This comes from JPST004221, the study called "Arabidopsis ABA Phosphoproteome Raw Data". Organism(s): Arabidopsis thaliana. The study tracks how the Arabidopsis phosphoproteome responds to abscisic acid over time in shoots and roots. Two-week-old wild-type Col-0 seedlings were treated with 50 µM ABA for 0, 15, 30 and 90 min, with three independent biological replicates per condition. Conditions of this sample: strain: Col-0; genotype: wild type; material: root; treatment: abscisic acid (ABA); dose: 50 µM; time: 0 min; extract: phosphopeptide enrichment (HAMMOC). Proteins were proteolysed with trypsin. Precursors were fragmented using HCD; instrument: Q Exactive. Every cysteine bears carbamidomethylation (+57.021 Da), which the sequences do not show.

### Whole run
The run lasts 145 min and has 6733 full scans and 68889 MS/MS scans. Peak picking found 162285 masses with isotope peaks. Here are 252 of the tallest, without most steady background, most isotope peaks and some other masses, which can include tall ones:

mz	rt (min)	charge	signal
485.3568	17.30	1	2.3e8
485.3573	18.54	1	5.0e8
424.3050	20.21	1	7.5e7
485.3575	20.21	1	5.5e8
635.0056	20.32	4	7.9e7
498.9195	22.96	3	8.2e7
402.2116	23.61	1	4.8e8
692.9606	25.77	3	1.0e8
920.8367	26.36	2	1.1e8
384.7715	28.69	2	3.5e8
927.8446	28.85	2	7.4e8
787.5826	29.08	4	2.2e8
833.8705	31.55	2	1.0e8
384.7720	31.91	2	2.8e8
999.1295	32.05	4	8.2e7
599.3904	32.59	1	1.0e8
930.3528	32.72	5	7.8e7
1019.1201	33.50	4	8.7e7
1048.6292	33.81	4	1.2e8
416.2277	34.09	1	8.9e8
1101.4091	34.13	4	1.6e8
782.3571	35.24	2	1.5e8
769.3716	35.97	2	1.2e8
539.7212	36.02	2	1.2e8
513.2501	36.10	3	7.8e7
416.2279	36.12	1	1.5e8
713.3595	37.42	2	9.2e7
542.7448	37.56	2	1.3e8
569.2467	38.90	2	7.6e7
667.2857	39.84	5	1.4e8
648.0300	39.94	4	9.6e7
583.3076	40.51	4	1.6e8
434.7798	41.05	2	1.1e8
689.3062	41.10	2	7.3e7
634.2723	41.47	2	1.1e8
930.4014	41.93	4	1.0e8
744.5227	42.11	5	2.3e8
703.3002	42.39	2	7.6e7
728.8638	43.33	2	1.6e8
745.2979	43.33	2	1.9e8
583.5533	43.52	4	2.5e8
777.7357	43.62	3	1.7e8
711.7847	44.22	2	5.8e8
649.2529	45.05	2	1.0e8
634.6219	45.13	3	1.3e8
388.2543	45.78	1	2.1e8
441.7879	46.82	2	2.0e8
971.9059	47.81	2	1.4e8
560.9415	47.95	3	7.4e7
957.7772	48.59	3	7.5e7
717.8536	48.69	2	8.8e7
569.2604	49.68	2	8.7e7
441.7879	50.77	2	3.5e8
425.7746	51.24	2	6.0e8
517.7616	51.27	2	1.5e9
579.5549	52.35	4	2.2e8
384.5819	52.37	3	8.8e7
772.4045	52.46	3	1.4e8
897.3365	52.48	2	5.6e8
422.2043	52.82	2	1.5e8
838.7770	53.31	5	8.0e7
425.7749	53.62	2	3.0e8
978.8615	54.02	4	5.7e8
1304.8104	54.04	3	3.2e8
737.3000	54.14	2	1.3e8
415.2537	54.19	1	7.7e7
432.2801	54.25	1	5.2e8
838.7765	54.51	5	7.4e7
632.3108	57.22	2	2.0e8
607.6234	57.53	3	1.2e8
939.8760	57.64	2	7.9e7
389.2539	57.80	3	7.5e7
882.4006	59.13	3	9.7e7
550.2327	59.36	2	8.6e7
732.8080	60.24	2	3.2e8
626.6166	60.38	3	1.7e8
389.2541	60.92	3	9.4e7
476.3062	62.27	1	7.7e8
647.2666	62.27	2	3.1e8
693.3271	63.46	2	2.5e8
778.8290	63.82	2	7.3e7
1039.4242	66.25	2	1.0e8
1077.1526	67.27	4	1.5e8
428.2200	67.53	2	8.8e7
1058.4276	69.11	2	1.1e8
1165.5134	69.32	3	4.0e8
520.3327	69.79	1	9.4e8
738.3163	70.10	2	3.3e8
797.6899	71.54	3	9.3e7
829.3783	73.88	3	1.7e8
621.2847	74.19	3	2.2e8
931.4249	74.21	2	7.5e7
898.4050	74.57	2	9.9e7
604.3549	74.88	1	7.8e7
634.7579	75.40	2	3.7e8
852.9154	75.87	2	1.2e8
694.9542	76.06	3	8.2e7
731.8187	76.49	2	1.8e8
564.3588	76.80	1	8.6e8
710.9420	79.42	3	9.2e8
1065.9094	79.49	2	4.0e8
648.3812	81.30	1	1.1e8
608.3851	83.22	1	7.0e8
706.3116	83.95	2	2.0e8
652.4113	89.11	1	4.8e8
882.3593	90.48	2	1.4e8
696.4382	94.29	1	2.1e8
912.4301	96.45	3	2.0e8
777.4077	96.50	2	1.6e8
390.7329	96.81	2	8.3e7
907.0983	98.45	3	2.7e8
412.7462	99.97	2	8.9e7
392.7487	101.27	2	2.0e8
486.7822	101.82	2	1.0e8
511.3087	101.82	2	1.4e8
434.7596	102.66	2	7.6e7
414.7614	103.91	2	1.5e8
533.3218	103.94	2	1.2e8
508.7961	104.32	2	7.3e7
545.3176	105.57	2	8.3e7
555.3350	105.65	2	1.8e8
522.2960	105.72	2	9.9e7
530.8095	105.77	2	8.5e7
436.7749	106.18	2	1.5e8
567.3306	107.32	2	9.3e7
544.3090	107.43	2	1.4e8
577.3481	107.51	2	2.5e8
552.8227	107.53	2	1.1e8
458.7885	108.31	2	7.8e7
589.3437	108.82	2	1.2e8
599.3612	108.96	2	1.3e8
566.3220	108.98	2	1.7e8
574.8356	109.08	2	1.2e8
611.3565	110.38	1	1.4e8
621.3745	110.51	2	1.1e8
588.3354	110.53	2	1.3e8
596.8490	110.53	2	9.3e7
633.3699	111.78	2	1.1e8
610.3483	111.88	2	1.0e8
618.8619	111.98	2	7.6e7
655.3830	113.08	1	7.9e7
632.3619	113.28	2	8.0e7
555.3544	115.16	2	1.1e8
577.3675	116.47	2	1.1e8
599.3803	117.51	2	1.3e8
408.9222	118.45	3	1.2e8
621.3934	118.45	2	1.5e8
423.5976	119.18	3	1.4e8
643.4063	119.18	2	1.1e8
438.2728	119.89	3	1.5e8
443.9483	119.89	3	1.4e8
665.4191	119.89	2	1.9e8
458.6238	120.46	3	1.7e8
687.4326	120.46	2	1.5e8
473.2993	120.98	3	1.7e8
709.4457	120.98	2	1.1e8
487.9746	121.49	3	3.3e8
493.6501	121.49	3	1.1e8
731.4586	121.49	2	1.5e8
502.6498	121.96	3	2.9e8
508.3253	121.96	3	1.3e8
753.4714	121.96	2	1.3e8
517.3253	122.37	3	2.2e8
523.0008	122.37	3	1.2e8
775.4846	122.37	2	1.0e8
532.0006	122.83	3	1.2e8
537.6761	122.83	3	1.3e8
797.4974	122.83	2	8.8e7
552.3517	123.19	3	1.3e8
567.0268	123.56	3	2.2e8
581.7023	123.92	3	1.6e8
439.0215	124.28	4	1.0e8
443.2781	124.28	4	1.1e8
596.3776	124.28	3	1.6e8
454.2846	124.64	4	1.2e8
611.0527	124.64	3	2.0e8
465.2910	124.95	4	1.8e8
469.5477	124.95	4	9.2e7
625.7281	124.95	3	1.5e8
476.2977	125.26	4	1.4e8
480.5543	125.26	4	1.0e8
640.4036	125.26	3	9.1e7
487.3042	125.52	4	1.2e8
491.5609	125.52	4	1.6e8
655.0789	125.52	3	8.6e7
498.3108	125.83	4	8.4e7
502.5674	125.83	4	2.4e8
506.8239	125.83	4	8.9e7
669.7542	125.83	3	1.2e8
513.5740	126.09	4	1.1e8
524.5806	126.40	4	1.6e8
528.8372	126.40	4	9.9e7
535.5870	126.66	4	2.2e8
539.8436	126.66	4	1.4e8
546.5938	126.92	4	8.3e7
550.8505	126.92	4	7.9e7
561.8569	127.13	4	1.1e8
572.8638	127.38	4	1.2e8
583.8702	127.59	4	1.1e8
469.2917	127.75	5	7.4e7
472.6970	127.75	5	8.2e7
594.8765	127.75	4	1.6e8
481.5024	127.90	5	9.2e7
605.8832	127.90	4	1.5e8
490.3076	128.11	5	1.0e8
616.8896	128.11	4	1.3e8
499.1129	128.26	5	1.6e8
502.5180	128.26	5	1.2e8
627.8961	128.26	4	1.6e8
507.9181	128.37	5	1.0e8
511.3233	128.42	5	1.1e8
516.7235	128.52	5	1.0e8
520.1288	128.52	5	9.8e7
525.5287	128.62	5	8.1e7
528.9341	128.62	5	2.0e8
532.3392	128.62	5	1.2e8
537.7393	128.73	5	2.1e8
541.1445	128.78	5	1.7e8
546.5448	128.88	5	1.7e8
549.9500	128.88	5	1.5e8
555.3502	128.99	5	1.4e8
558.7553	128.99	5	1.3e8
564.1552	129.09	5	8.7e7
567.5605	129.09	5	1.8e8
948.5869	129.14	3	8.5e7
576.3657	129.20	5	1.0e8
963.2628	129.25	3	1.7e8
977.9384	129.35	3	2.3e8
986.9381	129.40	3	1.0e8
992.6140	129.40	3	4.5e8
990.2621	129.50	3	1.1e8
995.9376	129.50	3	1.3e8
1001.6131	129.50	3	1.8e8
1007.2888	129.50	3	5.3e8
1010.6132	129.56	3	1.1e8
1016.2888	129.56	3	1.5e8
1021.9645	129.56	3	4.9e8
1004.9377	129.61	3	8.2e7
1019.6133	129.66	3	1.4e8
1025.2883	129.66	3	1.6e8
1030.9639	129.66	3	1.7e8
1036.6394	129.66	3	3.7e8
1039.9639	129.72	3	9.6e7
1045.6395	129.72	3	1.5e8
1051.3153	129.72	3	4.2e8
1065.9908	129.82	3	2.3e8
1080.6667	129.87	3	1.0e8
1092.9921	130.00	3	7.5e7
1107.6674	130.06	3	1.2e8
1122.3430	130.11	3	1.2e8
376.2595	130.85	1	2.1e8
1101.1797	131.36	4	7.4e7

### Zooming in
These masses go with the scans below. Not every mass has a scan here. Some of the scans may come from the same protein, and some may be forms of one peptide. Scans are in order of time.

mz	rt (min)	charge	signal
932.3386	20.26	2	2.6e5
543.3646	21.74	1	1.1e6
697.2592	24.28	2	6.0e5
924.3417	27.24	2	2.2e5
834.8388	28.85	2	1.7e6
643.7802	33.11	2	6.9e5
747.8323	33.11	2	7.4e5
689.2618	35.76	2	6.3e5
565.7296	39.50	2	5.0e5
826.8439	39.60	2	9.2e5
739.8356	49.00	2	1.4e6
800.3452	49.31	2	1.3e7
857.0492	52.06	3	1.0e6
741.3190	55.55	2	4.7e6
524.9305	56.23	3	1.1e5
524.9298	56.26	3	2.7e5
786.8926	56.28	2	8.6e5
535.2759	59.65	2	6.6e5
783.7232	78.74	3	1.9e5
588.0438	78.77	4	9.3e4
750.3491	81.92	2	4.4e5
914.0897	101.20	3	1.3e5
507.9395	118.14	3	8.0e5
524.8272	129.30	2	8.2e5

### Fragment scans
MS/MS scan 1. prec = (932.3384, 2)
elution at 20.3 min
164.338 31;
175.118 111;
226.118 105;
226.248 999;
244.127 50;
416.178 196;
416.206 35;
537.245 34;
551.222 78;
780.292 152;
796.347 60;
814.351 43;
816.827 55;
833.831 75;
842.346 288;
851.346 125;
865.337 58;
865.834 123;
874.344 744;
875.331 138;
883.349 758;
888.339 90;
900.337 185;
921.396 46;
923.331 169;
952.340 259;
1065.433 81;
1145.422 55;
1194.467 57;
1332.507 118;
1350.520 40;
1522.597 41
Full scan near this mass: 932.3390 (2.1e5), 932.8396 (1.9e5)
Annotated peaks: {"175.12": "y1 +R", "551.22": "y4 +M(ox)ND", "780.29": "y6 +ND", "952.34": "y8 +GD", "1065.43": "y9 +I", "1194.47": "y10 +E", "244.13": "b2 +DK", "416.18": "b4 +GD", "888.34": "y8-CH4SO", "1350.52": "y12-H3PO4", "226.12": "b2-H2O", "814.35": "b8-H3PO4", "883.35": "precursor-H3PO4^2", "900.34": "precursor-CH4SO^2", "923.33": "precursor-H2O^2"}
Call: DKGDSS(ph)EIGDNDM(ox)NDR
Estimated probability: 60%
Also possible: DKGDS(ph)SEIGDNDM(ox)NDR (prob. 35%)
Protein: Myosin-binding protein 7 (MYOB7, Q9FG14)

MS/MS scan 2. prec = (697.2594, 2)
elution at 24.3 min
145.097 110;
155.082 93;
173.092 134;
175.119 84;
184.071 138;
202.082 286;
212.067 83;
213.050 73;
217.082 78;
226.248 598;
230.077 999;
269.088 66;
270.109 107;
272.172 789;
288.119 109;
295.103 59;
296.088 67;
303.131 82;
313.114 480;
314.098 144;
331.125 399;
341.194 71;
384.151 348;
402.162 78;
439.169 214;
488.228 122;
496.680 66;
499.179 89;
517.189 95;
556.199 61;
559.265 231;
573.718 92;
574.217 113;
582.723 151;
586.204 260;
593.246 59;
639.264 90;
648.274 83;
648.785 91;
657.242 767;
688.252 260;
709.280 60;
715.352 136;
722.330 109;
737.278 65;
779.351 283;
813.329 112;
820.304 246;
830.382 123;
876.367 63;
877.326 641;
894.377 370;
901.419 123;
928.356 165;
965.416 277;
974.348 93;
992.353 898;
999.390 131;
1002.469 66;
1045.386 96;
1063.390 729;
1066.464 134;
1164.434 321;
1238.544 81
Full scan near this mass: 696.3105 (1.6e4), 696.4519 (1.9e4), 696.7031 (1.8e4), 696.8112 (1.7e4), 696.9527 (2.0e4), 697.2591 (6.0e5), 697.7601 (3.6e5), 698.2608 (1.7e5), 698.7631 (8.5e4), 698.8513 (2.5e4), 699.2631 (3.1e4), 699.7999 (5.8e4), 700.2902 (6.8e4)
Annotated peaks: {"175.12": "y1 +R", "272.17": "y2 +P", "439.17": "y3 +S(ph)", "586.20": "y4 +M(ox)", "657.24": "y5 +A", "820.30": "y6 +Y", "877.33": "y7 +G", "992.35": "y8 +D", "496.68": "y8^2", "1063.39": "y9 +A", "1164.43": "y10 +T", "582.72": "y10^2", "230.08": "b2 +ND", "331.13": "b3 +T", "402.16": "b4 +A", "517.19": "b5 +D", "737.28": "b7 +GY", "341.19": "y3-H3PO4", "488.23": "y4-H3PO4", "559.27": "y5-H3PO4", "593.25": "y5-CH4SO", "722.33": "y6-H3PO4", "779.35": "y7-H3PO4", "813.33": "y7-CH4SO", "894.38": "y8-H3PO4", "928.36": "y8-CH4SO", "974.35": "y8-H2O", "965.42": "y9-H3PO4", "999.39": "y9-CH4SO", "1045.39": "y9-H2O", "1066.46": "y10-H3PO4", "573.72": "y10-H2O^2", "212.07": "b2-H2O", "213.05": "b2-NH3", "313.11": "b3-H2O", "314.10": "b3-NH3", "384.15": "b4-H2O", "499.18": "b5-H2O", "556.20": "b6-H2O", "202.08": "a2", "303.13": "a3", "709.28": "a7", "648.27": "precursor-H3PO4^2", "688.25": "precursor-H2O^2", "145.10": "int(TA-CO)", "155.08": "int(TA-H2O)", "173.09": "int(TA)", "217.08": "int(DT)", "270.11": "int(DTA-H2O)", "288.12": "int(DTA)", "574.22": "y10-H2O^2 M+1"}
Call: NDTADGYAM(ox)S(ph)PR
Estimated probability: 95%
Protein: Myosin-binding protein 7 (MYOB7, Q9FG14)

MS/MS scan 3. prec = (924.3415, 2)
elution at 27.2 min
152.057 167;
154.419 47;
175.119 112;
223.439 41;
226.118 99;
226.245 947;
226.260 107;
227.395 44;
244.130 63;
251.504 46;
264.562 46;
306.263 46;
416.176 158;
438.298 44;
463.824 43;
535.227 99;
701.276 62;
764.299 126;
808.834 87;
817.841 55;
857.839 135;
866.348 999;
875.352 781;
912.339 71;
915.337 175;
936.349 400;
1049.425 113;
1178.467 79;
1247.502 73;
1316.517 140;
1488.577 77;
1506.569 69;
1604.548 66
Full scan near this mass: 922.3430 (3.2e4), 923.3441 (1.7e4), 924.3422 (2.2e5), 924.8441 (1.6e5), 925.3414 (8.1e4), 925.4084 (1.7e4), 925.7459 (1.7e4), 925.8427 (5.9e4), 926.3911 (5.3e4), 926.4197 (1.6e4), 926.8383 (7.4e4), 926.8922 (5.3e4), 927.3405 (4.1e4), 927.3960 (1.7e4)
Annotated peaks: {"175.12": "y1 +R", "535.23": "y4 +MND", "764.30": "y6 +ND", "936.35": "y8 +GD", "1049.43": "y9 +I", "1178.47": "y10 +E", "1604.55": "y14", "244.13": "b2 +DK", "416.18": "b4 +GD", "912.34": "b8", "1247.50": "y11-H3PO4", "1506.57": "y14-H3PO4", "817.84": "y15-H3PO4^2", "226.12": "b2-H2O", "701.28": "b7-H3PO4", "875.35": "precursor-H3PO4^2", "915.34": "precursor-H2O^2"}
Call: DKGDSS(ph)EIGDNDMNDR
Estimated probability: 70%
Also possible: DKGDS(ph)SEIGDNDMNDR (prob. 30%)
Protein: Myosin-binding protein 7 (MYOB7, Q9FG14)

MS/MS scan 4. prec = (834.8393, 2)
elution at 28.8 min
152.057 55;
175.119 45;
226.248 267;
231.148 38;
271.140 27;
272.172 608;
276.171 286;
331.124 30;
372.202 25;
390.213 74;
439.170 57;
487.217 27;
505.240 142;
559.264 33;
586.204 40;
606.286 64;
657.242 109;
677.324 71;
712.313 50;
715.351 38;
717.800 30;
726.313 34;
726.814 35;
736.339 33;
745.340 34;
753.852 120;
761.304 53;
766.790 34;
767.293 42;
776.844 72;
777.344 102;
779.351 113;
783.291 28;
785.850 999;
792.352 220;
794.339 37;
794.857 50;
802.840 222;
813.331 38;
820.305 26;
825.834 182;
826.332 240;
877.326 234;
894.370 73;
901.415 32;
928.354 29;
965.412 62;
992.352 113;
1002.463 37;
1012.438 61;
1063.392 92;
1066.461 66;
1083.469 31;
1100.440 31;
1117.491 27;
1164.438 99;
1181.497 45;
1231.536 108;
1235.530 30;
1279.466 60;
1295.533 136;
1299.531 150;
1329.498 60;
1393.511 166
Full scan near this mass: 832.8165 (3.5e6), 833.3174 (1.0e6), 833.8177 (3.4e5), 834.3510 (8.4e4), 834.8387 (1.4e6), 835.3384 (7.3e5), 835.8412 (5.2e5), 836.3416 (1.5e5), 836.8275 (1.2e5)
Against scan 2, this peptide measures about 275.16 Da heavier. Recurring here: that scan's y3, y4, y5, y6, y7, y8, y9 and y10. Moved by the same mass: that scan's b2 to 505.24 (b4 here), b3 to 606.29 (b5 here), b4 to 677.32 (b6 here), b5 to 792.35 (b7 here), b7 to 1012.44 (b9 here).
Annotated peaks: {"175.12": "y1 +R", "272.17": "y2 +P", "439.17": "y3 +S(ph)", "586.20": "y4 +M(ox)", "657.24": "y5 +A", "820.31": "y6 +Y", "877.33": "y7 +G", "992.35": "y8 +D", "1063.39": "y9 +A", "1164.44": "y10 +T", "1279.47": "y11 +D", "1393.51": "y12 +N", "761.30": "y13^2 +K", "276.17": "b2 +FK", "390.21": "b3 +N", "505.24": "b4 +D", "606.29": "b5 +T", "677.32": "b6 +A", "792.35": "b7 +D", "1012.44": "b9 +GY", "1083.47": "b10 +A", "559.26": "y5-H3PO4", "779.35": "y7-H3PO4", "813.33": "y7-CH4SO", "894.37": "y8-H3PO4", "928.35": "y8-CH4SO", "965.41": "y9-H3PO4", "1100.44": "y10-CH4SO", "1181.50": "y11-H3PO4", "1295.53": "y12-H3PO4", "712.31": "y13-H3PO4^2", "372.20": "b3-H2O", "1299.53": "b12-H3PO4", "785.85": "precursor-H3PO4^2", "802.84": "precursor-CH4SO^2", "825.83": "precursor-H2O^2", "826.33": "precursor-NH3^2", "331.12": "int(NDT)"}
Call: FKNDTADGYAM(ox)S(ph)PR
Estimated probability: 99%
Protein: Myosin-binding protein 7 (MYOB7, Q9FG14)

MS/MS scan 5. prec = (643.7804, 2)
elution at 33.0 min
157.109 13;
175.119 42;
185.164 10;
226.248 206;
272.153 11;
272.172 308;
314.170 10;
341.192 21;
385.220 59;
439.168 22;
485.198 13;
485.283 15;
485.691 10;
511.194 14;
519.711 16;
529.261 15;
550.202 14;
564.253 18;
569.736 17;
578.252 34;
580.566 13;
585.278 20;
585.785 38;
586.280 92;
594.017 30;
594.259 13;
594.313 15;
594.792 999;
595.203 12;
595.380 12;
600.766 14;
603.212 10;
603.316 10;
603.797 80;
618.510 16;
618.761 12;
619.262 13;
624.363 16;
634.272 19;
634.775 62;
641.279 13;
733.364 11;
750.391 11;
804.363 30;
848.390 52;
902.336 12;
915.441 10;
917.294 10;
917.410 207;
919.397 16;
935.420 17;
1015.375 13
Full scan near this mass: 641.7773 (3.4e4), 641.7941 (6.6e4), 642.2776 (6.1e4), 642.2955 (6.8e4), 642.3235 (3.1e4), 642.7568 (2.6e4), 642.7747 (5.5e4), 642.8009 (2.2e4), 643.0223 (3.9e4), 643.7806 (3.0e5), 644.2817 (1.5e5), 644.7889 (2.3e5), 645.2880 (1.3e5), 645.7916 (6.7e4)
Annotated peaks: {"175.12": "y1 +R", "272.17": "y2 +P", "439.17": "y3 +S(ph)", "902.34": "y7", "385.22": "b3 +RLD", "733.36": "b6 +FSN", "848.39": "b7 +D", "1015.38": "b8 +S(ph)", "157.11": "y1-H2O", "341.19": "y3-H3PO4", "804.36": "y7-H3PO4", "919.40": "y8-H3PO4", "917.41": "b8-H3PO4", "594.79": "precursor-H3PO4^2", "634.78": "precursor-H2O^2"}
Call: RLDFSNDS(ph)PR
Estimated probability: 99%
Protein: Myosin-binding protein 7 (MYOB7, Q9FG14)

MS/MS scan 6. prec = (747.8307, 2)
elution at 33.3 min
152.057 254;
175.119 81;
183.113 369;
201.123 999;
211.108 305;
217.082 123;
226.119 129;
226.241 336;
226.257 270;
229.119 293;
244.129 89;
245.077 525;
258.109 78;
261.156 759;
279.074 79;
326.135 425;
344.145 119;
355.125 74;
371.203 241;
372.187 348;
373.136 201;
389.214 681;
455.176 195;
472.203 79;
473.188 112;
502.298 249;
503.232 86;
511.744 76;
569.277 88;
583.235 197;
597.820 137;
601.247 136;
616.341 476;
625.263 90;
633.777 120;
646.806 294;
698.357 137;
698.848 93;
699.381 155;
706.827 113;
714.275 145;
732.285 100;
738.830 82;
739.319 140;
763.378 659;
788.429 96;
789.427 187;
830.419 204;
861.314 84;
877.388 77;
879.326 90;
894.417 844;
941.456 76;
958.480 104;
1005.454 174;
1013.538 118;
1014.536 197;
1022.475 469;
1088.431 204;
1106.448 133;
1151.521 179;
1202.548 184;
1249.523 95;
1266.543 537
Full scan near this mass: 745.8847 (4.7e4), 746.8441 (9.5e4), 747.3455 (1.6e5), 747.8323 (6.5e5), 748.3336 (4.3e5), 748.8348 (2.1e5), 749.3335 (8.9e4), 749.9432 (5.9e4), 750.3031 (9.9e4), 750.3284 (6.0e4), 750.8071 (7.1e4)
Annotated peaks: {"261.16": "y2 +NK", "389.21": "y3 +Q", "502.30": "y4 +I", "616.34": "y5 +N", "763.38": "y6 +M(ox)", "894.42": "y7 +M", "1022.48": "y8 +Q", "511.74": "y8^2", "1151.52": "y9 +E", "1266.54": "y10 +D", "633.78": "y10^2", "229.12": "b2 +EV", "344.15": "b3 +D", "473.19": "b4 +E", "601.25": "b5 +Q", "732.29": "b6 +M", "879.33": "b7 +M(ox)", "1106.45": "b9 +NI", "244.13": "y2-NH3", "371.20": "y3-H2O", "372.19": "y3-NH3", "699.38": "y6-CH4SO", "830.42": "y7-CH4SO", "877.39": "y7-NH3", "958.48": "y8-CH4SO", "1005.45": "y8-NH3", "503.23": "y8-NH3^2", "1202.55": "y10-CH4SO", "1249.52": "y10-NH3", "625.26": "y10-NH3^2", "211.11": "b2-H2O", "326.14": "b3-H2O", "455.18": "b4-H2O", "583.24": "b5-H2O", "714.28": "b6-H2O", "861.31": "b7-H2O", "1088.43": "b9-H2O", "201.12": "a2", "738.83": "precursor-H2O^2", "739.32": "precursor-NH3^2", "217.08": "int(DE-CO)", "245.08": "int(DE)", "258.11": "int(EQ)", "355.13": "int(DEQ-H2O)", "373.14": "int(DEQ)", "472.20": "int(VDEQ)"}
Call: EVDEQMM(ox)NIQNK
Estimated probability: 99%
Protein: Tubulin beta-4 chain (TUBB4, P24636)

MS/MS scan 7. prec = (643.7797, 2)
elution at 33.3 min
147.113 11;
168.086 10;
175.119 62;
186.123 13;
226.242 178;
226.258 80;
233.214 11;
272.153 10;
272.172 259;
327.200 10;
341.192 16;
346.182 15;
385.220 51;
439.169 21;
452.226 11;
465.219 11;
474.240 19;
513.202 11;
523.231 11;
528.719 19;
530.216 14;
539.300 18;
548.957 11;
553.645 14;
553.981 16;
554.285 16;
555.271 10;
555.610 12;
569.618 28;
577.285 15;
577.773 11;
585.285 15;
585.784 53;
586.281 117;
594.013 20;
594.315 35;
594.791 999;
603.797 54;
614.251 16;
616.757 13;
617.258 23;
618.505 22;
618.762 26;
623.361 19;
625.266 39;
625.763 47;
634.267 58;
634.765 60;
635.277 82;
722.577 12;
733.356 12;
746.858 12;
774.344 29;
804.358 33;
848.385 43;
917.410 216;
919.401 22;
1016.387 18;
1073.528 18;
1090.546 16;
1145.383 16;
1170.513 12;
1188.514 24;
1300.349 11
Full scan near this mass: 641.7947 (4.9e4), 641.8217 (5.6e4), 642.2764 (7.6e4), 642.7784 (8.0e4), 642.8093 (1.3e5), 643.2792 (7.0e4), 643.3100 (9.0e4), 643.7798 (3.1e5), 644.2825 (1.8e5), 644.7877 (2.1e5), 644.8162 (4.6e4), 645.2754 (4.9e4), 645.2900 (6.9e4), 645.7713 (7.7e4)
The same precursor as scan 5 and at about the same time. The peaks in common include scan 5's b3, b6, b7, y1, y2 and y3.
Annotated peaks: {"175.12": "y1 +R", "272.17": "y2 +P", "439.17": "y3 +S(ph)", "385.22": "b3 +RLD", "733.36": "b6 +FSN", "848.39": "b7 +D", "341.19": "y3-H3PO4", "804.36": "y7-H3PO4", "917.41": "b8-H3PO4", "594.79": "precursor-H3PO4^2", "634.77": "precursor-H2O^2"}
Call: RLDFSNDS(ph)PR
Estimated probability: 99%
Protein: Myosin-binding protein 7 (MYOB7, Q9FG14)

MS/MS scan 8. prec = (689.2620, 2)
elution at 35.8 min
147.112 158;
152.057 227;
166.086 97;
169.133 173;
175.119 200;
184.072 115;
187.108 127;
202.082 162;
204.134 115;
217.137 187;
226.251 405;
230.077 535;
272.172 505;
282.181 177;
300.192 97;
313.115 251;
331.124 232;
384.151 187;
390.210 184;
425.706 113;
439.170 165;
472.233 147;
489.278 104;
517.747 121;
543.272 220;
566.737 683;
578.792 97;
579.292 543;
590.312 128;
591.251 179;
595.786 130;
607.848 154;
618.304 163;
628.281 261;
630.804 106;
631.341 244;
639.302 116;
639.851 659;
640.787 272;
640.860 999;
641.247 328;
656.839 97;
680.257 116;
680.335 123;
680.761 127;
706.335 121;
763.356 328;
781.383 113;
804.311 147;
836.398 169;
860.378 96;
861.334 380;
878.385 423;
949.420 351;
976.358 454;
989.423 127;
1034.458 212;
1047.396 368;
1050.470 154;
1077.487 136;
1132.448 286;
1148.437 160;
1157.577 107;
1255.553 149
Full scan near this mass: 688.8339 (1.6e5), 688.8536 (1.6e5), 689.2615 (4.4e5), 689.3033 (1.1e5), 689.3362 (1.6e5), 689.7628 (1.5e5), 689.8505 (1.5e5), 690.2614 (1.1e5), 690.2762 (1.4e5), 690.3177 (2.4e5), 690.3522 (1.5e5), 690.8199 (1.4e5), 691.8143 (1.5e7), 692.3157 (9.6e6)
Compared with scan 2, the neutral mass is about 15.99 Da lighter. Shared peaks include scan 2's b2, b3, y1, y2 and y3. Moved by the same mass: that scan's y5 to 641.25, y6 to 804.31, y7 to 861.33, y8 to 976.36, y9 to 1047.40.
Annotated peaks: {"175.12": "y1 +R", "272.17": "y2 +P", "439.17": "y3 +S(ph)", "641.25": "y5 +AM", "804.31": "y6 +Y", "861.33": "y7 +G", "976.36": "y8 +D", "1047.40": "y9 +A", "1148.44": "y10 +T", "230.08": "b2 +ND", "331.12": "b3 +T", "472.23": "y4-H3PO4", "543.27": "y5-H3PO4", "706.34": "y6-H3PO4", "763.36": "y7-H3PO4", "878.39": "y8-H3PO4", "949.42": "y9-H3PO4", "1050.47": "y10-H3PO4", "313.12": "b3-H2O", "384.15": "b4-H2O", "202.08": "a2", "680.26": "precursor-H2O^2", "680.76": "precursor-H2O^2 M+1"}
Call: NDTADGYAMS(ph)PR
Estimated probability: 99%
Protein: Myosin-binding protein 7 (MYOB7, Q9FG14)

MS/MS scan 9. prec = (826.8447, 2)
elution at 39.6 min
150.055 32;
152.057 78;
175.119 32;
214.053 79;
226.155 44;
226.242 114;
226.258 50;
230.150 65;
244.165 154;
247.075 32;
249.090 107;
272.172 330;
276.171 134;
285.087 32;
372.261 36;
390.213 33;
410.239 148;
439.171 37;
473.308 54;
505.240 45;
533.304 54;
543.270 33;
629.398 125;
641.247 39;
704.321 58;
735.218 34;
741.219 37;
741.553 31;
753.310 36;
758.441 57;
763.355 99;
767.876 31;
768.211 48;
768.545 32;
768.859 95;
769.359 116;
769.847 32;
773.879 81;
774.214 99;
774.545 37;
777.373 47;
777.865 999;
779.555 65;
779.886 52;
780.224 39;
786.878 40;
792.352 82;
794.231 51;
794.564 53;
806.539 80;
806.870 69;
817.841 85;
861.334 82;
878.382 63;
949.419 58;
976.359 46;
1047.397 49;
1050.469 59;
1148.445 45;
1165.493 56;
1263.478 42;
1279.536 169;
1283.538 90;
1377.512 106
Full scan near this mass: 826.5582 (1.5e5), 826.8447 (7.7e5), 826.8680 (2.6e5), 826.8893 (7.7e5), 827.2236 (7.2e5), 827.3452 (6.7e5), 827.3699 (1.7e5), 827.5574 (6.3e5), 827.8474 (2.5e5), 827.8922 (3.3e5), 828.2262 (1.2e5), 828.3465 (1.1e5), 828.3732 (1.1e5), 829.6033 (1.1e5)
Compared with scan 4, this peptide measures about 15.99 Da lighter. The peaks in common include that scan's b2, b3, b4, b7, y1, y2 and y3. Moved by the same mass: that scan's y5 to 641.25, y7 to 861.33, y8 to 976.36, y9 to 1047.40, y10 to 1148.45.
Annotated peaks: {"175.12": "y1 +R", "272.17": "y2 +P", "439.17": "y3 +S(ph)", "641.25": "y5 +AM", "861.33": "y7 +GY", "976.36": "y8 +D", "1047.40": "y9 +A", "1148.45": "y10 +T", "1263.48": "y11 +D", "1377.51": "y12 +N", "753.31": "y13^2 +K", "276.17": "b2 +FK", "390.21": "b3 +N", "505.24": "b4 +D", "792.35": "b7 +TAD", "543.27": "y5-H3PO4", "763.36": "y7-H3PO4", "878.38": "y8-H3PO4", "949.42": "y9-H3PO4", "1050.47": "y10-H3PO4", "1165.49": "y11-H3PO4", "1279.54": "y12-H3PO4", "704.32": "y13-H3PO4^2", "1283.54": "b12-H3PO4", "817.84": "precursor-H2O^2"}
Call: FKNDTADGYAMS(ph)PR
Estimated probability: 99%
Protein: Myosin-binding protein 7 (MYOB7, Q9FG14)

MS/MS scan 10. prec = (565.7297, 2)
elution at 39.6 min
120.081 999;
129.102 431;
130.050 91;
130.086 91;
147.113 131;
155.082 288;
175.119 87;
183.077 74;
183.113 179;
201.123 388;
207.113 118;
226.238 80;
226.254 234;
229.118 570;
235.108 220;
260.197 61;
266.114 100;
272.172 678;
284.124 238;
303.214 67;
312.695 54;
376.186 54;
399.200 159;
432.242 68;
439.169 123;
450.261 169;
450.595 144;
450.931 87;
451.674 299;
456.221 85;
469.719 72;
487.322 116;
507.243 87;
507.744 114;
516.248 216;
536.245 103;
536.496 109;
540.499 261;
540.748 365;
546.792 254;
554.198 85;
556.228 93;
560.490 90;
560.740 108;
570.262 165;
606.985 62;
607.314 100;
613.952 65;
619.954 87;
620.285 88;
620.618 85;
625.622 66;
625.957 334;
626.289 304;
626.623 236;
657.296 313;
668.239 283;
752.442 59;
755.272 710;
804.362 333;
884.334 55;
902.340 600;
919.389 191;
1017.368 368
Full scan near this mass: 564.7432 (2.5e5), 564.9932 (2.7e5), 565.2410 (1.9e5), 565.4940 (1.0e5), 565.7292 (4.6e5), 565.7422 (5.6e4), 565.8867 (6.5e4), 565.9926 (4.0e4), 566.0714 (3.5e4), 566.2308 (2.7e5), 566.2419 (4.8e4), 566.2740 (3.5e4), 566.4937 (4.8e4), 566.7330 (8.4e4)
Against scan 7, the neutral mass is about 156.10 Da lighter. Recurring here: scan 7's y1, y2 and y3. Shifted by that mass: that scan's b3 to 229.12 (b2 here).
Annotated peaks: {"175.12": "y1 +R", "272.17": "y2 +P", "439.17": "y3 +S(ph)", "554.20": "y4 +D", "668.24": "y5 +N", "755.27": "y6 +S", "902.34": "y7 +F", "451.67": "y7^2", "1017.37": "y8 +D", "229.12": "b2 +LD", "376.19": "b3 +F", "456.22": "y4-H3PO4", "570.26": "y5-H3PO4", "657.30": "y6-H3PO4", "804.36": "y7-H3PO4", "884.33": "y7-H2O", "919.39": "y8-H3PO4", "201.12": "a2", "207.11": "int(FS-CO)", "235.11": "int(FS)", "120.08": "imm(F)"}
Call: LDFSNDS(ph)PR
Estimated probability: 99%
Protein: Myosin-binding protein 7 (MYOB7, Q9FG14)

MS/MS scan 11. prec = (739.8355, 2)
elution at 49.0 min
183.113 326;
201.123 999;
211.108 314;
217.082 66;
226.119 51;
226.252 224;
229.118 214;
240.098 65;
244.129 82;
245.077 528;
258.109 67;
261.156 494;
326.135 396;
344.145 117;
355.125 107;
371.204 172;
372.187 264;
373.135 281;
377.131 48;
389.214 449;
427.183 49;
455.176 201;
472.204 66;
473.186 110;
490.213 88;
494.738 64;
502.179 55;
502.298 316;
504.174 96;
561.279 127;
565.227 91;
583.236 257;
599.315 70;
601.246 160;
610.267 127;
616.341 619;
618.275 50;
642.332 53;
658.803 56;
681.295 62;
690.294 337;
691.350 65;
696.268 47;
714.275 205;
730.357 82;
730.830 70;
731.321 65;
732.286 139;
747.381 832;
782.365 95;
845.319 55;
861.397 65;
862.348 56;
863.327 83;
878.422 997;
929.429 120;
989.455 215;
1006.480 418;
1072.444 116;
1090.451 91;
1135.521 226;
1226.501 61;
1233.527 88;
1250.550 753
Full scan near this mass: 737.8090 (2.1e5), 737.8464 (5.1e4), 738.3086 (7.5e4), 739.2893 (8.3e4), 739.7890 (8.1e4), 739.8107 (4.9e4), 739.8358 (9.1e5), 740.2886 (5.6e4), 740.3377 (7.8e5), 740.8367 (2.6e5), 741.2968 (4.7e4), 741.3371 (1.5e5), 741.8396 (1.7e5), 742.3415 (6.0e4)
Relative to scan 6, this peptide measures about 15.99 Da lighter. The peaks in common include scan 6's b3, b4, b5, b6, y2, y3, y4 and y5. Moved by the same mass: that scan's b7 to 863.33, b9 to 1090.45, y6 to 747.38, y7 to 878.42, y8 to 1006.48.
Annotated peaks: {"261.16": "y2 +NK", "389.21": "y3 +Q", "502.30": "y4 +I", "616.34": "y5 +N", "747.38": "y6 +M", "878.42": "y7 +M", "1006.48": "y8 +Q", "1135.52": "y9 +E", "1250.55": "y10 +D", "229.12": "b2 +EV", "344.15": "b3 +D", "473.19": "b4 +E", "601.25": "b5 +Q", "732.29": "b6 +M", "863.33": "b7 +M", "1090.45": "b9 +NI", "244.13": "y2-NH3", "371.20": "y3-H2O", "372.19": "y3-NH3", "599.32": "y5-NH3", "730.36": "y6-NH3", "861.40": "y7-NH3", "989.46": "y8-NH3", "1233.53": "y10-NH3", "211.11": "b2-H2O", "326.14": "b3-H2O", "455.18": "b4-H2O", "583.24": "b5-H2O", "714.28": "b6-H2O", "845.32": "b7-H2O", "1072.44": "b9-H2O", "201.12": "a2", "730.83": "precursor-H2O^2", "731.32": "precursor-NH3^2", "217.08": "int(DE-CO)", "240.10": "int(EQ-H2O)", "245.08": "int(DE)", "258.11": "int(EQ)", "355.13": "int(DEQ-H2O)", "373.14": "int(DEQ)", "377.13": "int(MMN)", "472.20": "int(VDEQ)", "490.21": "int(MMNI)", "504.17": "int(DEQM)"}
Call: EVDEQMMNIQNK
Estimated probability: 99%
Protein: Tubulin beta-4 chain (TUBB4, P24636)

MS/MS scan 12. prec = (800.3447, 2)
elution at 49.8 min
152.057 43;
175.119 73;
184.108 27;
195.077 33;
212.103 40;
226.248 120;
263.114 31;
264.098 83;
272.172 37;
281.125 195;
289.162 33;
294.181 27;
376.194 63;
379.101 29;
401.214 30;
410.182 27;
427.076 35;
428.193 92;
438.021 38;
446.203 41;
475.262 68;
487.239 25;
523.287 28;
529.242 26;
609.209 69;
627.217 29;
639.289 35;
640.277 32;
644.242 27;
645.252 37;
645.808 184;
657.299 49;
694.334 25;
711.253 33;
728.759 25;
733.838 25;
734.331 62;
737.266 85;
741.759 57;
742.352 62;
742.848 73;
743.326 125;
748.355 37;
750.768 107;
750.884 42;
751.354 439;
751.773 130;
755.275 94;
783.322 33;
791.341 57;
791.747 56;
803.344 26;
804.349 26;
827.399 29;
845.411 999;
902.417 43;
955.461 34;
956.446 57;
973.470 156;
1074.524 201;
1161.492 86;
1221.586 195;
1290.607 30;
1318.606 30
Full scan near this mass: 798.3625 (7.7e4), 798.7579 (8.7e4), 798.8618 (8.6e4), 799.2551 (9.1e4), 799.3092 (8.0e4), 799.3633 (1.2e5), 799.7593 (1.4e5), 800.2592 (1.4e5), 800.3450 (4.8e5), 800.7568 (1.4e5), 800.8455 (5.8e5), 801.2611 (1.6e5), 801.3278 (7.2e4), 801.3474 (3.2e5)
Annotated peaks: {"175.12": "y1 +R", "289.16": "y3 +GG", "376.19": "y4 +S", "475.26": "y5 +V", "748.36": "y8 +TGD", "845.41": "y9 +P", "973.47": "y10 +Q", "487.24": "y10^2", "1074.52": "y11 +T", "1221.59": "y12 +F", "743.33": "y14^2 +PS(ph)", "212.10": "b2 +NP", "379.10": "b3 +S(ph)", "627.22": "b5 +FT", "755.28": "b6 +Q", "827.40": "y9-H2O", "955.46": "y10-H2O", "956.45": "y10-NH3", "1290.61": "y13-H3PO4", "645.81": "y13-H3PO4^2", "694.33": "y14-H3PO4^2", "195.08": "b2-NH3", "281.13": "b3-H3PO4", "428.19": "b4-H3PO4", "529.24": "b5-H3PO4", "609.21": "b5-H2O", "657.30": "b6-H3PO4", "737.27": "b6-H2O", "184.11": "a2", "751.35": "precursor-H3PO4^2", "791.34": "precursor-H2O^2"}
Call: NPS(ph)FTQPTGDVSGGR
Estimated probability: 99%
Protein: Myosin-binding protein 7 (MYOB7, Q9FG14)

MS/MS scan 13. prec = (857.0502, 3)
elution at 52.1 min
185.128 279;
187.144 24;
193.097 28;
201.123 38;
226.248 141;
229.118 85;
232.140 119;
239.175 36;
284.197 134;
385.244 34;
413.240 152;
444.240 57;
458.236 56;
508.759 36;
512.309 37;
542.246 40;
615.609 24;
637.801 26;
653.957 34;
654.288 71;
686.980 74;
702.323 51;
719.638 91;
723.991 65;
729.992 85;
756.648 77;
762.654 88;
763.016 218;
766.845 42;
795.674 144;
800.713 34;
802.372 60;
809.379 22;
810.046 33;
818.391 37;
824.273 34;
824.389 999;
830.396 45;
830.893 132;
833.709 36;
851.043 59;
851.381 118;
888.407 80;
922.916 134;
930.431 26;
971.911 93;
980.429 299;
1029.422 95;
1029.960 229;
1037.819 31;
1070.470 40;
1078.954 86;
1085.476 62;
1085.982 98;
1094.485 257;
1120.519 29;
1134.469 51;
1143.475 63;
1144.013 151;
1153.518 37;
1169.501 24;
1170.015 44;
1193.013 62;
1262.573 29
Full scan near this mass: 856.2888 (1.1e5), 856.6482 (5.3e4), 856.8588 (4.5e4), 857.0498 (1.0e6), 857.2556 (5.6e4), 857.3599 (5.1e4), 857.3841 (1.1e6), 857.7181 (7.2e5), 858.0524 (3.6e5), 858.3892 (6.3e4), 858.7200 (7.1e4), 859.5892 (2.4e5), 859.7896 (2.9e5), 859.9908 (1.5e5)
Annotated peaks: {"232.14": "y2 +GR", "458.24": "y4 +PE", "444.24": "y8^2", "508.76": "y9^2 +E", "637.80": "y11^2 +EE", "702.32": "y12^2 +E", "766.85": "y13^2 +E", "830.89": "y14^2 +K", "888.41": "y15^2 +D", "971.91": "y16^2 +S(ph)", "1029.42": "y17^2 +D", "1078.95": "y18^2 +V", "1143.48": "y19^2 +E", "762.65": "y19^3", "1193.01": "y20^2 +V", "795.67": "y20^3", "185.13": "b2 +AL", "284.20": "b3 +V", "413.24": "b4 +E", "512.31": "b5 +V", "1169.50": "b20^2", "922.92": "y16-H3PO4^2", "980.43": "y17-H3PO4^2", "1029.96": "y18-H3PO4^2", "1094.49": "y19-H3PO4^2", "1134.47": "y19-H2O^2", "1144.01": "y20-H3PO4^2", "1120.52": "b20-H3PO4^2", "385.24": "a4", "824.39": "precursor-H3PO4^3", "851.04": "precursor-H2O^3", "851.38": "precursor-NH3^3", "201.12": "int(VE-CO)", "229.12": "int(VE)"}
Call: ALVEVDS(ph)DKEEEEEVSSRPEGR
Estimated probability: 99%
Protein: U-box domain-containing protein 5 (PUB5, O23225)

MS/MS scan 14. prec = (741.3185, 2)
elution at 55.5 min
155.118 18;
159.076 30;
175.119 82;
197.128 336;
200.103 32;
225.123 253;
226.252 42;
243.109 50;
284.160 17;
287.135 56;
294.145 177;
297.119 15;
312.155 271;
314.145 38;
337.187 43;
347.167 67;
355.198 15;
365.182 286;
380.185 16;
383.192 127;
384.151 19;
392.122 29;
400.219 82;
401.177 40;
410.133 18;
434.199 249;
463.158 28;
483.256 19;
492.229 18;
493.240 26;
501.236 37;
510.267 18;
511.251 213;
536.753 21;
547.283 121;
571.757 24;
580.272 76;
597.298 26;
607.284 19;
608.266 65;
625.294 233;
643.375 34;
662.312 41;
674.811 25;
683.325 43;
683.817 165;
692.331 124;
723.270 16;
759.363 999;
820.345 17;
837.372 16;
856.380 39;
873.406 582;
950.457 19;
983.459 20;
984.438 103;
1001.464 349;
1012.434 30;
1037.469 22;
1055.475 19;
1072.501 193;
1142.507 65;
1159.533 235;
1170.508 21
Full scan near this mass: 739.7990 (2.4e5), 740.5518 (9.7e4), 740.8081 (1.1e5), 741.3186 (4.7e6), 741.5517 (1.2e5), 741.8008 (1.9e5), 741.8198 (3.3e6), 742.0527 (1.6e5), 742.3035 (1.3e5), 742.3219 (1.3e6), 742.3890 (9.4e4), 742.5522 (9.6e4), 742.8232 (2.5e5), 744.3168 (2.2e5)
Annotated peaks: {"175.12": "y1 +R", "347.17": "y3 +GD", "434.20": "y4 +S", "547.28": "y5 +I", "662.31": "y6 +D", "759.36": "y7 +P", "380.19": "y7^2", "873.41": "y8 +N", "1001.46": "y9 +Q", "501.24": "y9^2", "1072.50": "y10 +A", "536.75": "y10^2", "1159.53": "y11 +S", "580.27": "y11^2", "410.13": "b3 +(ac)-S(ph)IS", "723.27": "b6 +AQN", "856.38": "y8-NH3", "983.46": "y9-H2O", "984.44": "y9-NH3", "492.23": "y9-H2O^2", "1055.48": "y10-NH3", "1142.51": "y11-NH3", "571.76": "y11-NH3^2", "225.12": "b2-H3PO4", "312.16": "b3-H3PO4", "392.12": "b3-H2O", "383.19": "b4-H3PO4", "463.16": "b4-H2O", "511.25": "b5-H3PO4", "625.29": "b6-H3PO4", "837.37": "b8-H3PO4", "950.46": "b9-H3PO4", "692.33": "precursor-H3PO4^2", "159.08": "int(SA)", "200.10": "int(AQ)", "243.11": "int(QN)", "287.14": "int(SAQ)", "314.15": "int(AQN)", "400.22": "int(ISAQ)", "401.18": "int(SAQN)"}
Call: (ac)-S(ph)ISAQNPDISGDR
Estimated probability: 99%
Protein: T-complex protein 1 subunit alpha (CCT1, P28769)

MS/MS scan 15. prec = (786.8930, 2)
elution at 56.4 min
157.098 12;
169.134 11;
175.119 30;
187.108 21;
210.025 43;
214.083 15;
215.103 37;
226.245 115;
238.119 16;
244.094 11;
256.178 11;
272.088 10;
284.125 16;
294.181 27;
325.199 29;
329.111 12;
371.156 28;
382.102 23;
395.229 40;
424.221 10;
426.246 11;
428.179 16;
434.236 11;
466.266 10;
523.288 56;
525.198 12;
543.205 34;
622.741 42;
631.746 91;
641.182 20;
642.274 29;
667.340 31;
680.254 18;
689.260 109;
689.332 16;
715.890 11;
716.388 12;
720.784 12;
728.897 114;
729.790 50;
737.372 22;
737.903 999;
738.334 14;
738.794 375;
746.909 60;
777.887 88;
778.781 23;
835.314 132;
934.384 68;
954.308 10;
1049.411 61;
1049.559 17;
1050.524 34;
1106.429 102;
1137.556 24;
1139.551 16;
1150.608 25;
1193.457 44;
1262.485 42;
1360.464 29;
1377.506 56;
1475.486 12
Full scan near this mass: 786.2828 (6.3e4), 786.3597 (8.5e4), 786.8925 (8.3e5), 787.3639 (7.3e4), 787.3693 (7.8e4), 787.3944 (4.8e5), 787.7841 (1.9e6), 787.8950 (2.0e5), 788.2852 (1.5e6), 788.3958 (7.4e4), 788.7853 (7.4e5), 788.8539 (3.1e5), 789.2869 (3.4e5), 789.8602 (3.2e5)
Annotated peaks: {"175.12": "y1 +R", "434.24": "y4 +GTT", "1049.56": "y11", "1150.61": "y12 +T", "256.18": "b2 +RV", "1139.55": "b11", "325.20": "b3-H3PO4", "426.25": "b4-H3PO4", "737.90": "precursor-H3PO4^2", "777.89": "precursor-H2O^2"}
Call: RVS(ph)TGSASSLLGTTR
Estimated probability: 85%
Protein: Myosin-binding protein 7 (MYOB7, Q9FG14)

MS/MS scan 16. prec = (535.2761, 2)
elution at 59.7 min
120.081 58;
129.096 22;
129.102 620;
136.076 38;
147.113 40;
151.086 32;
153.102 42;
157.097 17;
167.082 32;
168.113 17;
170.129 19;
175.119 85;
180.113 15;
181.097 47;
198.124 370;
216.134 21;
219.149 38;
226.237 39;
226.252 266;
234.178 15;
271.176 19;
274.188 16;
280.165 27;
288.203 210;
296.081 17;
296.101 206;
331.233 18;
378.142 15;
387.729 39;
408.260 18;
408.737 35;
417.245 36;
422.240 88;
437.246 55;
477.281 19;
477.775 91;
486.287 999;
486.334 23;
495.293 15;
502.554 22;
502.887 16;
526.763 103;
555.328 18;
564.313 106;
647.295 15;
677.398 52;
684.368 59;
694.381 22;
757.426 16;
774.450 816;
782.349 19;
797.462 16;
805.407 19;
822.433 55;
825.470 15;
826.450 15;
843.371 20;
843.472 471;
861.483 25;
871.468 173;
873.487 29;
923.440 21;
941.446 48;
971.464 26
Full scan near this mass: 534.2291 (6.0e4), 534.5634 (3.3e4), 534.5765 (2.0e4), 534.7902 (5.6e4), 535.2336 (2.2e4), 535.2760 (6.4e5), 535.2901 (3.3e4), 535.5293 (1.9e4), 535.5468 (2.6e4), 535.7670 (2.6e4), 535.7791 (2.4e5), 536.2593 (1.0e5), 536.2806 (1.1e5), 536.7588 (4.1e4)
Annotated peaks: {"175.12": "y1 +R", "288.20": "y2 +L", "417.25": "y3 +E", "564.31": "y4 +F", "677.40": "y5 +L", "774.45": "y6 +P", "387.73": "y6^2", "941.45": "y7 +S(ph)", "296.10": "b2 +KS(ph)", "782.35": "b6", "271.18": "y2-NH3", "757.43": "y6-NH3", "843.47": "y7-H3PO4", "923.44": "y7-H2O", "422.24": "y7-H3PO4^2", "198.12": "b2-H3PO4", "408.26": "b4-H3PO4", "555.33": "b5-H3PO4", "684.37": "b6-H3PO4", "797.46": "b7-H3PO4", "486.29": "precursor-H3PO4^2", "526.76": "precursor-NH3^2", "378.14": "int(S(ph)PL)", "120.08": "imm(F)"}
Call: KS(ph)PLFELR
Estimated probability: 99%
Protein: hypothetical protein (At2g36420, A0A654EZE1)

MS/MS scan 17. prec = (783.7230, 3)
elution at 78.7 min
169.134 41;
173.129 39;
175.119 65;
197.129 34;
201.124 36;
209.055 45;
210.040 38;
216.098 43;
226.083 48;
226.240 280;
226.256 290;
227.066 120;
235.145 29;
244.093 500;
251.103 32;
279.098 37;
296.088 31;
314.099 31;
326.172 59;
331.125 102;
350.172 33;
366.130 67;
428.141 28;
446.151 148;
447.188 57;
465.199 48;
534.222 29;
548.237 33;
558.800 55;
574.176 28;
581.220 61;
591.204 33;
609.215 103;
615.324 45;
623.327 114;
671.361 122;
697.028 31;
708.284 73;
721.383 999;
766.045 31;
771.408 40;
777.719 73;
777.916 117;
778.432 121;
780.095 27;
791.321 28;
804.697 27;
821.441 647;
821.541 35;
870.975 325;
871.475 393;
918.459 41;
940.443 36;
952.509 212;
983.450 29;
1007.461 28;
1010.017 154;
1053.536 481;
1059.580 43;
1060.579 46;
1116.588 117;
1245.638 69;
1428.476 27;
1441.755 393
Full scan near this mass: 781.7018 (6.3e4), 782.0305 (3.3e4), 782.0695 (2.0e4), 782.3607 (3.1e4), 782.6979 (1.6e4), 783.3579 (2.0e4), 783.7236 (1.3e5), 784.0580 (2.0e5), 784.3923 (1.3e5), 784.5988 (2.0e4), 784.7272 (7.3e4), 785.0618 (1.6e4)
Annotated peaks: {"175.12": "y1 +R", "671.36": "y5", "1059.58": "y8 +PYK", "1116.59": "y9 +G", "558.80": "y9^2", "1245.64": "y10 +E", "623.33": "y10^2", "1441.76": "y12 +PV", "721.38": "y12^2", "821.44": "y14^2 +SI", "870.98": "y15^2 +V", "952.51": "y16^2 +Y", "1010.02": "y17^2 +D", "1053.54": "y18^2 +S", "244.09": "b2 +DQ", "331.13": "b3 +S", "446.15": "b4 +D", "609.22": "b5 +Y", "708.28": "b6 +V", "226.08": "b2-H2O", "227.07": "b2-NH3", "314.10": "b3-NH3", "428.14": "b4-H2O", "591.20": "b5-H2O", "216.10": "a2", "581.22": "a5", "777.72": "precursor-H2O^3", "169.13": "int(PV-CO)", "173.13": "int(SI-CO)", "197.13": "int(PV)", "201.12": "int(SI)", "251.10": "int(DY-CO)", "279.10": "int(DY)", "326.17": "int(PVE)", "350.17": "int(YVS)", "366.13": "int(SDY)", "447.19": "int(EGPY)", "465.20": "int(SDYV)", "871.48": "y15^2 M+1", "1060.58": "y8 M+1"}
Call: DQSDYVSIPVEGPYKPVHYR
Estimated probability: 99%
Protein: Adenosylhomocysteinase 2 (SAHH2, Q9LK36)

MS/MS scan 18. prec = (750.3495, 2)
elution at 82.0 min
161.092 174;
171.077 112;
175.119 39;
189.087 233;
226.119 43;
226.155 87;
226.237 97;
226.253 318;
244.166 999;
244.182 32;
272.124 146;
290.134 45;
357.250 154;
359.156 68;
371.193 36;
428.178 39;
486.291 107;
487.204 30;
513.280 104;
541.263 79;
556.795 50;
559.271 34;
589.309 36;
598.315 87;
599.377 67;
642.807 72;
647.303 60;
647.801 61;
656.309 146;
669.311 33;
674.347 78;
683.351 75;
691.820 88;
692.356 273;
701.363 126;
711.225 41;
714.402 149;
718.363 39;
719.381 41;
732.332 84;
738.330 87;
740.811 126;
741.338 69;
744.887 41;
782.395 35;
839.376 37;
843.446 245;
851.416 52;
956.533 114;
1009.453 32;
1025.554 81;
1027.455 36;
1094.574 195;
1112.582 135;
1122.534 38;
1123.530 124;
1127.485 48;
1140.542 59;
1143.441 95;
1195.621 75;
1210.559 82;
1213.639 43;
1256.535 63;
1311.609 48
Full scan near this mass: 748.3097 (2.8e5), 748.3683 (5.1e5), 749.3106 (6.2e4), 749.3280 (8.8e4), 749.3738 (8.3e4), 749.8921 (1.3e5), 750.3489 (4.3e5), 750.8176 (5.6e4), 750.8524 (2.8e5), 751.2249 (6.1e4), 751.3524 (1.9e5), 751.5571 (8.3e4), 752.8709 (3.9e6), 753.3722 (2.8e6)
Annotated peaks: {"244.17": "y2 +PK", "357.25": "y3 +I", "486.29": "y4 +E", "599.38": "y5 +L", "714.40": "y6 +D", "843.45": "y7 +E", "956.53": "y8 +L", "1123.53": "y9 +S(ph)", "1210.56": "y10 +S", "1311.61": "y11 +T", "656.31": "y11^2", "189.09": "b2 +TS", "290.13": "b3 +T", "1143.44": "b10", "1256.54": "b11 +I", "226.16": "y2-H2O", "1025.55": "y9-H3PO4", "513.28": "y9-H3PO4^2", "1112.58": "y10-H3PO4", "556.80": "y10-H3PO4^2", "1213.64": "y11-H3PO4", "647.30": "y11-H2O^2", "647.80": "y11-NH3^2", "171.08": "b2-H2O", "272.12": "b3-H2O", "359.16": "b4-H2O", "559.27": "b6-H3PO4", "161.09": "a2", "701.36": "precursor-H3PO4^2", "741.34": "precursor-H2O^2", "487.20": "int(EDLE)"}
Call: TSTSS(ph)LEDLEIPK
Estimated probability: 98%
Protein: Probable WRKY transcription factor 33 (WRKY33, Q8S8P5)

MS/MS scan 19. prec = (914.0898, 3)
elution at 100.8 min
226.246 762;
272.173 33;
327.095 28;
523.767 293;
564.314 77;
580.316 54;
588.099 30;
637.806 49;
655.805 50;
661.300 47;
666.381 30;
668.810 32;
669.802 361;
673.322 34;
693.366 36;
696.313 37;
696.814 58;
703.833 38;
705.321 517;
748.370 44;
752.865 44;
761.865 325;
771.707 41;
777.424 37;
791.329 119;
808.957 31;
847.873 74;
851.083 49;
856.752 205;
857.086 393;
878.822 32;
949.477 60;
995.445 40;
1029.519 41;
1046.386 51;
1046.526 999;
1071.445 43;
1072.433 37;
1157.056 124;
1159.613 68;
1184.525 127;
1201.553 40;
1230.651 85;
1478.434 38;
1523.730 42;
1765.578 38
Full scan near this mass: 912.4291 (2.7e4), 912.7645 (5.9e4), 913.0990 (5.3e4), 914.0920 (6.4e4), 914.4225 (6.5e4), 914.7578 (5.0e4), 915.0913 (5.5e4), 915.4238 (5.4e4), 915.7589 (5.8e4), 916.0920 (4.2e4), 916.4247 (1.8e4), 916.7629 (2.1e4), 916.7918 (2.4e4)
Annotated peaks: {"748.37": "y6", "1046.53": "y9 +QAV", "523.77": "y9^2", "1159.61": "y10 +L", "580.32": "y10^2", "1029.52": "y9-NH3"}
Call: FIQET(ph)DLS(ph)NLPYLQAVMKEGQR
Estimated probability: 60%
Protein: Cytochrome P450, family 705, subfamily A, polypeptide 27 (CYP705A27, F4I6I6), if the peptide is right

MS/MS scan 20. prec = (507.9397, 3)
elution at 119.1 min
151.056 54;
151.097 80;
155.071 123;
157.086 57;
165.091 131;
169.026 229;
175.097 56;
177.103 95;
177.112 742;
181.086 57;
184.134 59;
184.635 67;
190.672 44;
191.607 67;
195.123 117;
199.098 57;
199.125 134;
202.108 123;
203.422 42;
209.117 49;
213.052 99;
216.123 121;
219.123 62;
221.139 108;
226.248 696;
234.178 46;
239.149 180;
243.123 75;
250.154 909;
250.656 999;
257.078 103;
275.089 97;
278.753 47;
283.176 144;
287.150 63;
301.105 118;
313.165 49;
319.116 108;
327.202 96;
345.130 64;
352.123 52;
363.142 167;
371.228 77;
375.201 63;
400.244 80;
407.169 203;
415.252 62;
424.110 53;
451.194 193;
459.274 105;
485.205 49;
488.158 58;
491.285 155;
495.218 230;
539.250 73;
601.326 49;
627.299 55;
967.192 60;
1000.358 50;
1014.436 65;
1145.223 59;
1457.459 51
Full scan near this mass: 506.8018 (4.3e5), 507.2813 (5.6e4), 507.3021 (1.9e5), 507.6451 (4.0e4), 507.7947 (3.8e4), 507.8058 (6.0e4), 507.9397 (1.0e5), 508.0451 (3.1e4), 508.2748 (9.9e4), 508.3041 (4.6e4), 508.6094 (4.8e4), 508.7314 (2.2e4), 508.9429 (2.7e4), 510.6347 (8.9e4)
Annotated peaks: nothing assigned
Call: not identified

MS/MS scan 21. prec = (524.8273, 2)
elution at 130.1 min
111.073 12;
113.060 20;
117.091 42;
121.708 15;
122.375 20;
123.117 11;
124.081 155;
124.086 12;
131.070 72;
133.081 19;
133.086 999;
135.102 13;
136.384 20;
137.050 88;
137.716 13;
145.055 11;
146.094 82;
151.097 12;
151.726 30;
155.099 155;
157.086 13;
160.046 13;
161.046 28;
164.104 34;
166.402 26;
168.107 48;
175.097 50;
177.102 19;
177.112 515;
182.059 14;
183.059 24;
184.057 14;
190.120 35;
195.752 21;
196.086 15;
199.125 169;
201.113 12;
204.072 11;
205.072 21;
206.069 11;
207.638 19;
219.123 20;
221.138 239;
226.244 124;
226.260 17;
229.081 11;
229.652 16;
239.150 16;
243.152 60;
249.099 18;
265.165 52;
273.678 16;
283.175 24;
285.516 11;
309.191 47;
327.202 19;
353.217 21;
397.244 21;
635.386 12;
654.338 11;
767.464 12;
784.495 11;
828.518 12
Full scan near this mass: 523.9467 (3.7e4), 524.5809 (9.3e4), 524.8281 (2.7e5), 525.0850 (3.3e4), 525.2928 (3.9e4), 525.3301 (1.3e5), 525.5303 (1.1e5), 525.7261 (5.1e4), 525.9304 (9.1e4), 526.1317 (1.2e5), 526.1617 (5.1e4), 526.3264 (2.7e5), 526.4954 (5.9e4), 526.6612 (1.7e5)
Annotated peaks: nothing assigned
Call: no confident match

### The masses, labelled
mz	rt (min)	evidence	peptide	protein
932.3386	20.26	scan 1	DKGDSS(ph)EIGDNDM(ox)NDR (site uncertain)	MYOB7
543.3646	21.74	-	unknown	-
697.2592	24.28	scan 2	NDTADGYAM(ox)S(ph)PR	MYOB7
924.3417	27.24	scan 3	DKGDSS(ph)EIGDNDMNDR (site uncertain)	MYOB7
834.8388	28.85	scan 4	FKNDTADGYAM(ox)S(ph)PR	MYOB7
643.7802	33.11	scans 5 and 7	RLDFSNDS(ph)PR	MYOB7
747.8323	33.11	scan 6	EVDEQMM(ox)NIQNK	TUBB4
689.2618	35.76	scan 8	NDTADGYAMS(ph)PR	MYOB7
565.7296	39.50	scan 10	LDFSNDS(ph)PR	MYOB7
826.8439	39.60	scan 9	FKNDTADGYAMS(ph)PR	MYOB7
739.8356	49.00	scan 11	EVDEQMMNIQNK	TUBB4
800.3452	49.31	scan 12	NPS(ph)FTQPTGDVSGGR	MYOB7
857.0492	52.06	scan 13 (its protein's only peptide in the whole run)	ALVEVDS(ph)DKEEEEEVSSRPEGR	PUB5 (rests on one peptide)
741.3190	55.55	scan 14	(ac)-S(ph)ISAQNPDISGDR	CCT1
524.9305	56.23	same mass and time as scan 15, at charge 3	RVS(ph)TGSASSLLGTTR	MYOB7
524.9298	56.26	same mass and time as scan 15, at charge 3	RVS(ph)TGSASSLLGTTR	MYOB7
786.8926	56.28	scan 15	RVS(ph)TGSASSLLGTTR	MYOB7
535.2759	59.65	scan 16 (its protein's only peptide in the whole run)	KS(ph)PLFELR	hypothetical protein (A0A654EZE1) (rests on one peptide)
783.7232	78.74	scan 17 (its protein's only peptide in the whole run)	DQSDYVSIPVEGPYKPVHYR	SAHH2 (rests on one peptide)
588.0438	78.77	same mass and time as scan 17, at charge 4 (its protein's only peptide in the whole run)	DQSDYVSIPVEGPYKPVHYR	SAHH2 (rests on one peptide)
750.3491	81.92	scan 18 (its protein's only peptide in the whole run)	TSTSS(ph)LEDLEIPK	WRKY33 (rests on one peptide)
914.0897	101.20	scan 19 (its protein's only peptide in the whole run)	FIQET(ph)DLS(ph)NLPYLQAVMKEGQR (uncertain)	CYP705A27, if the peptide is right (rests on one peptide)
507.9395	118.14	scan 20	unknown	-
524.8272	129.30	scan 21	unknown	-

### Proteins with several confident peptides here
- Scans 1, 2, 3, 4, 5, 7, 8, 9, 10, 12 and 15: 7 peptides of Myosin-binding protein 7 (MYOB7, Q9FG14). These scans cover residues 255-269, 289-303, 306-315, 338-353 and 374-387 of its 518 residues.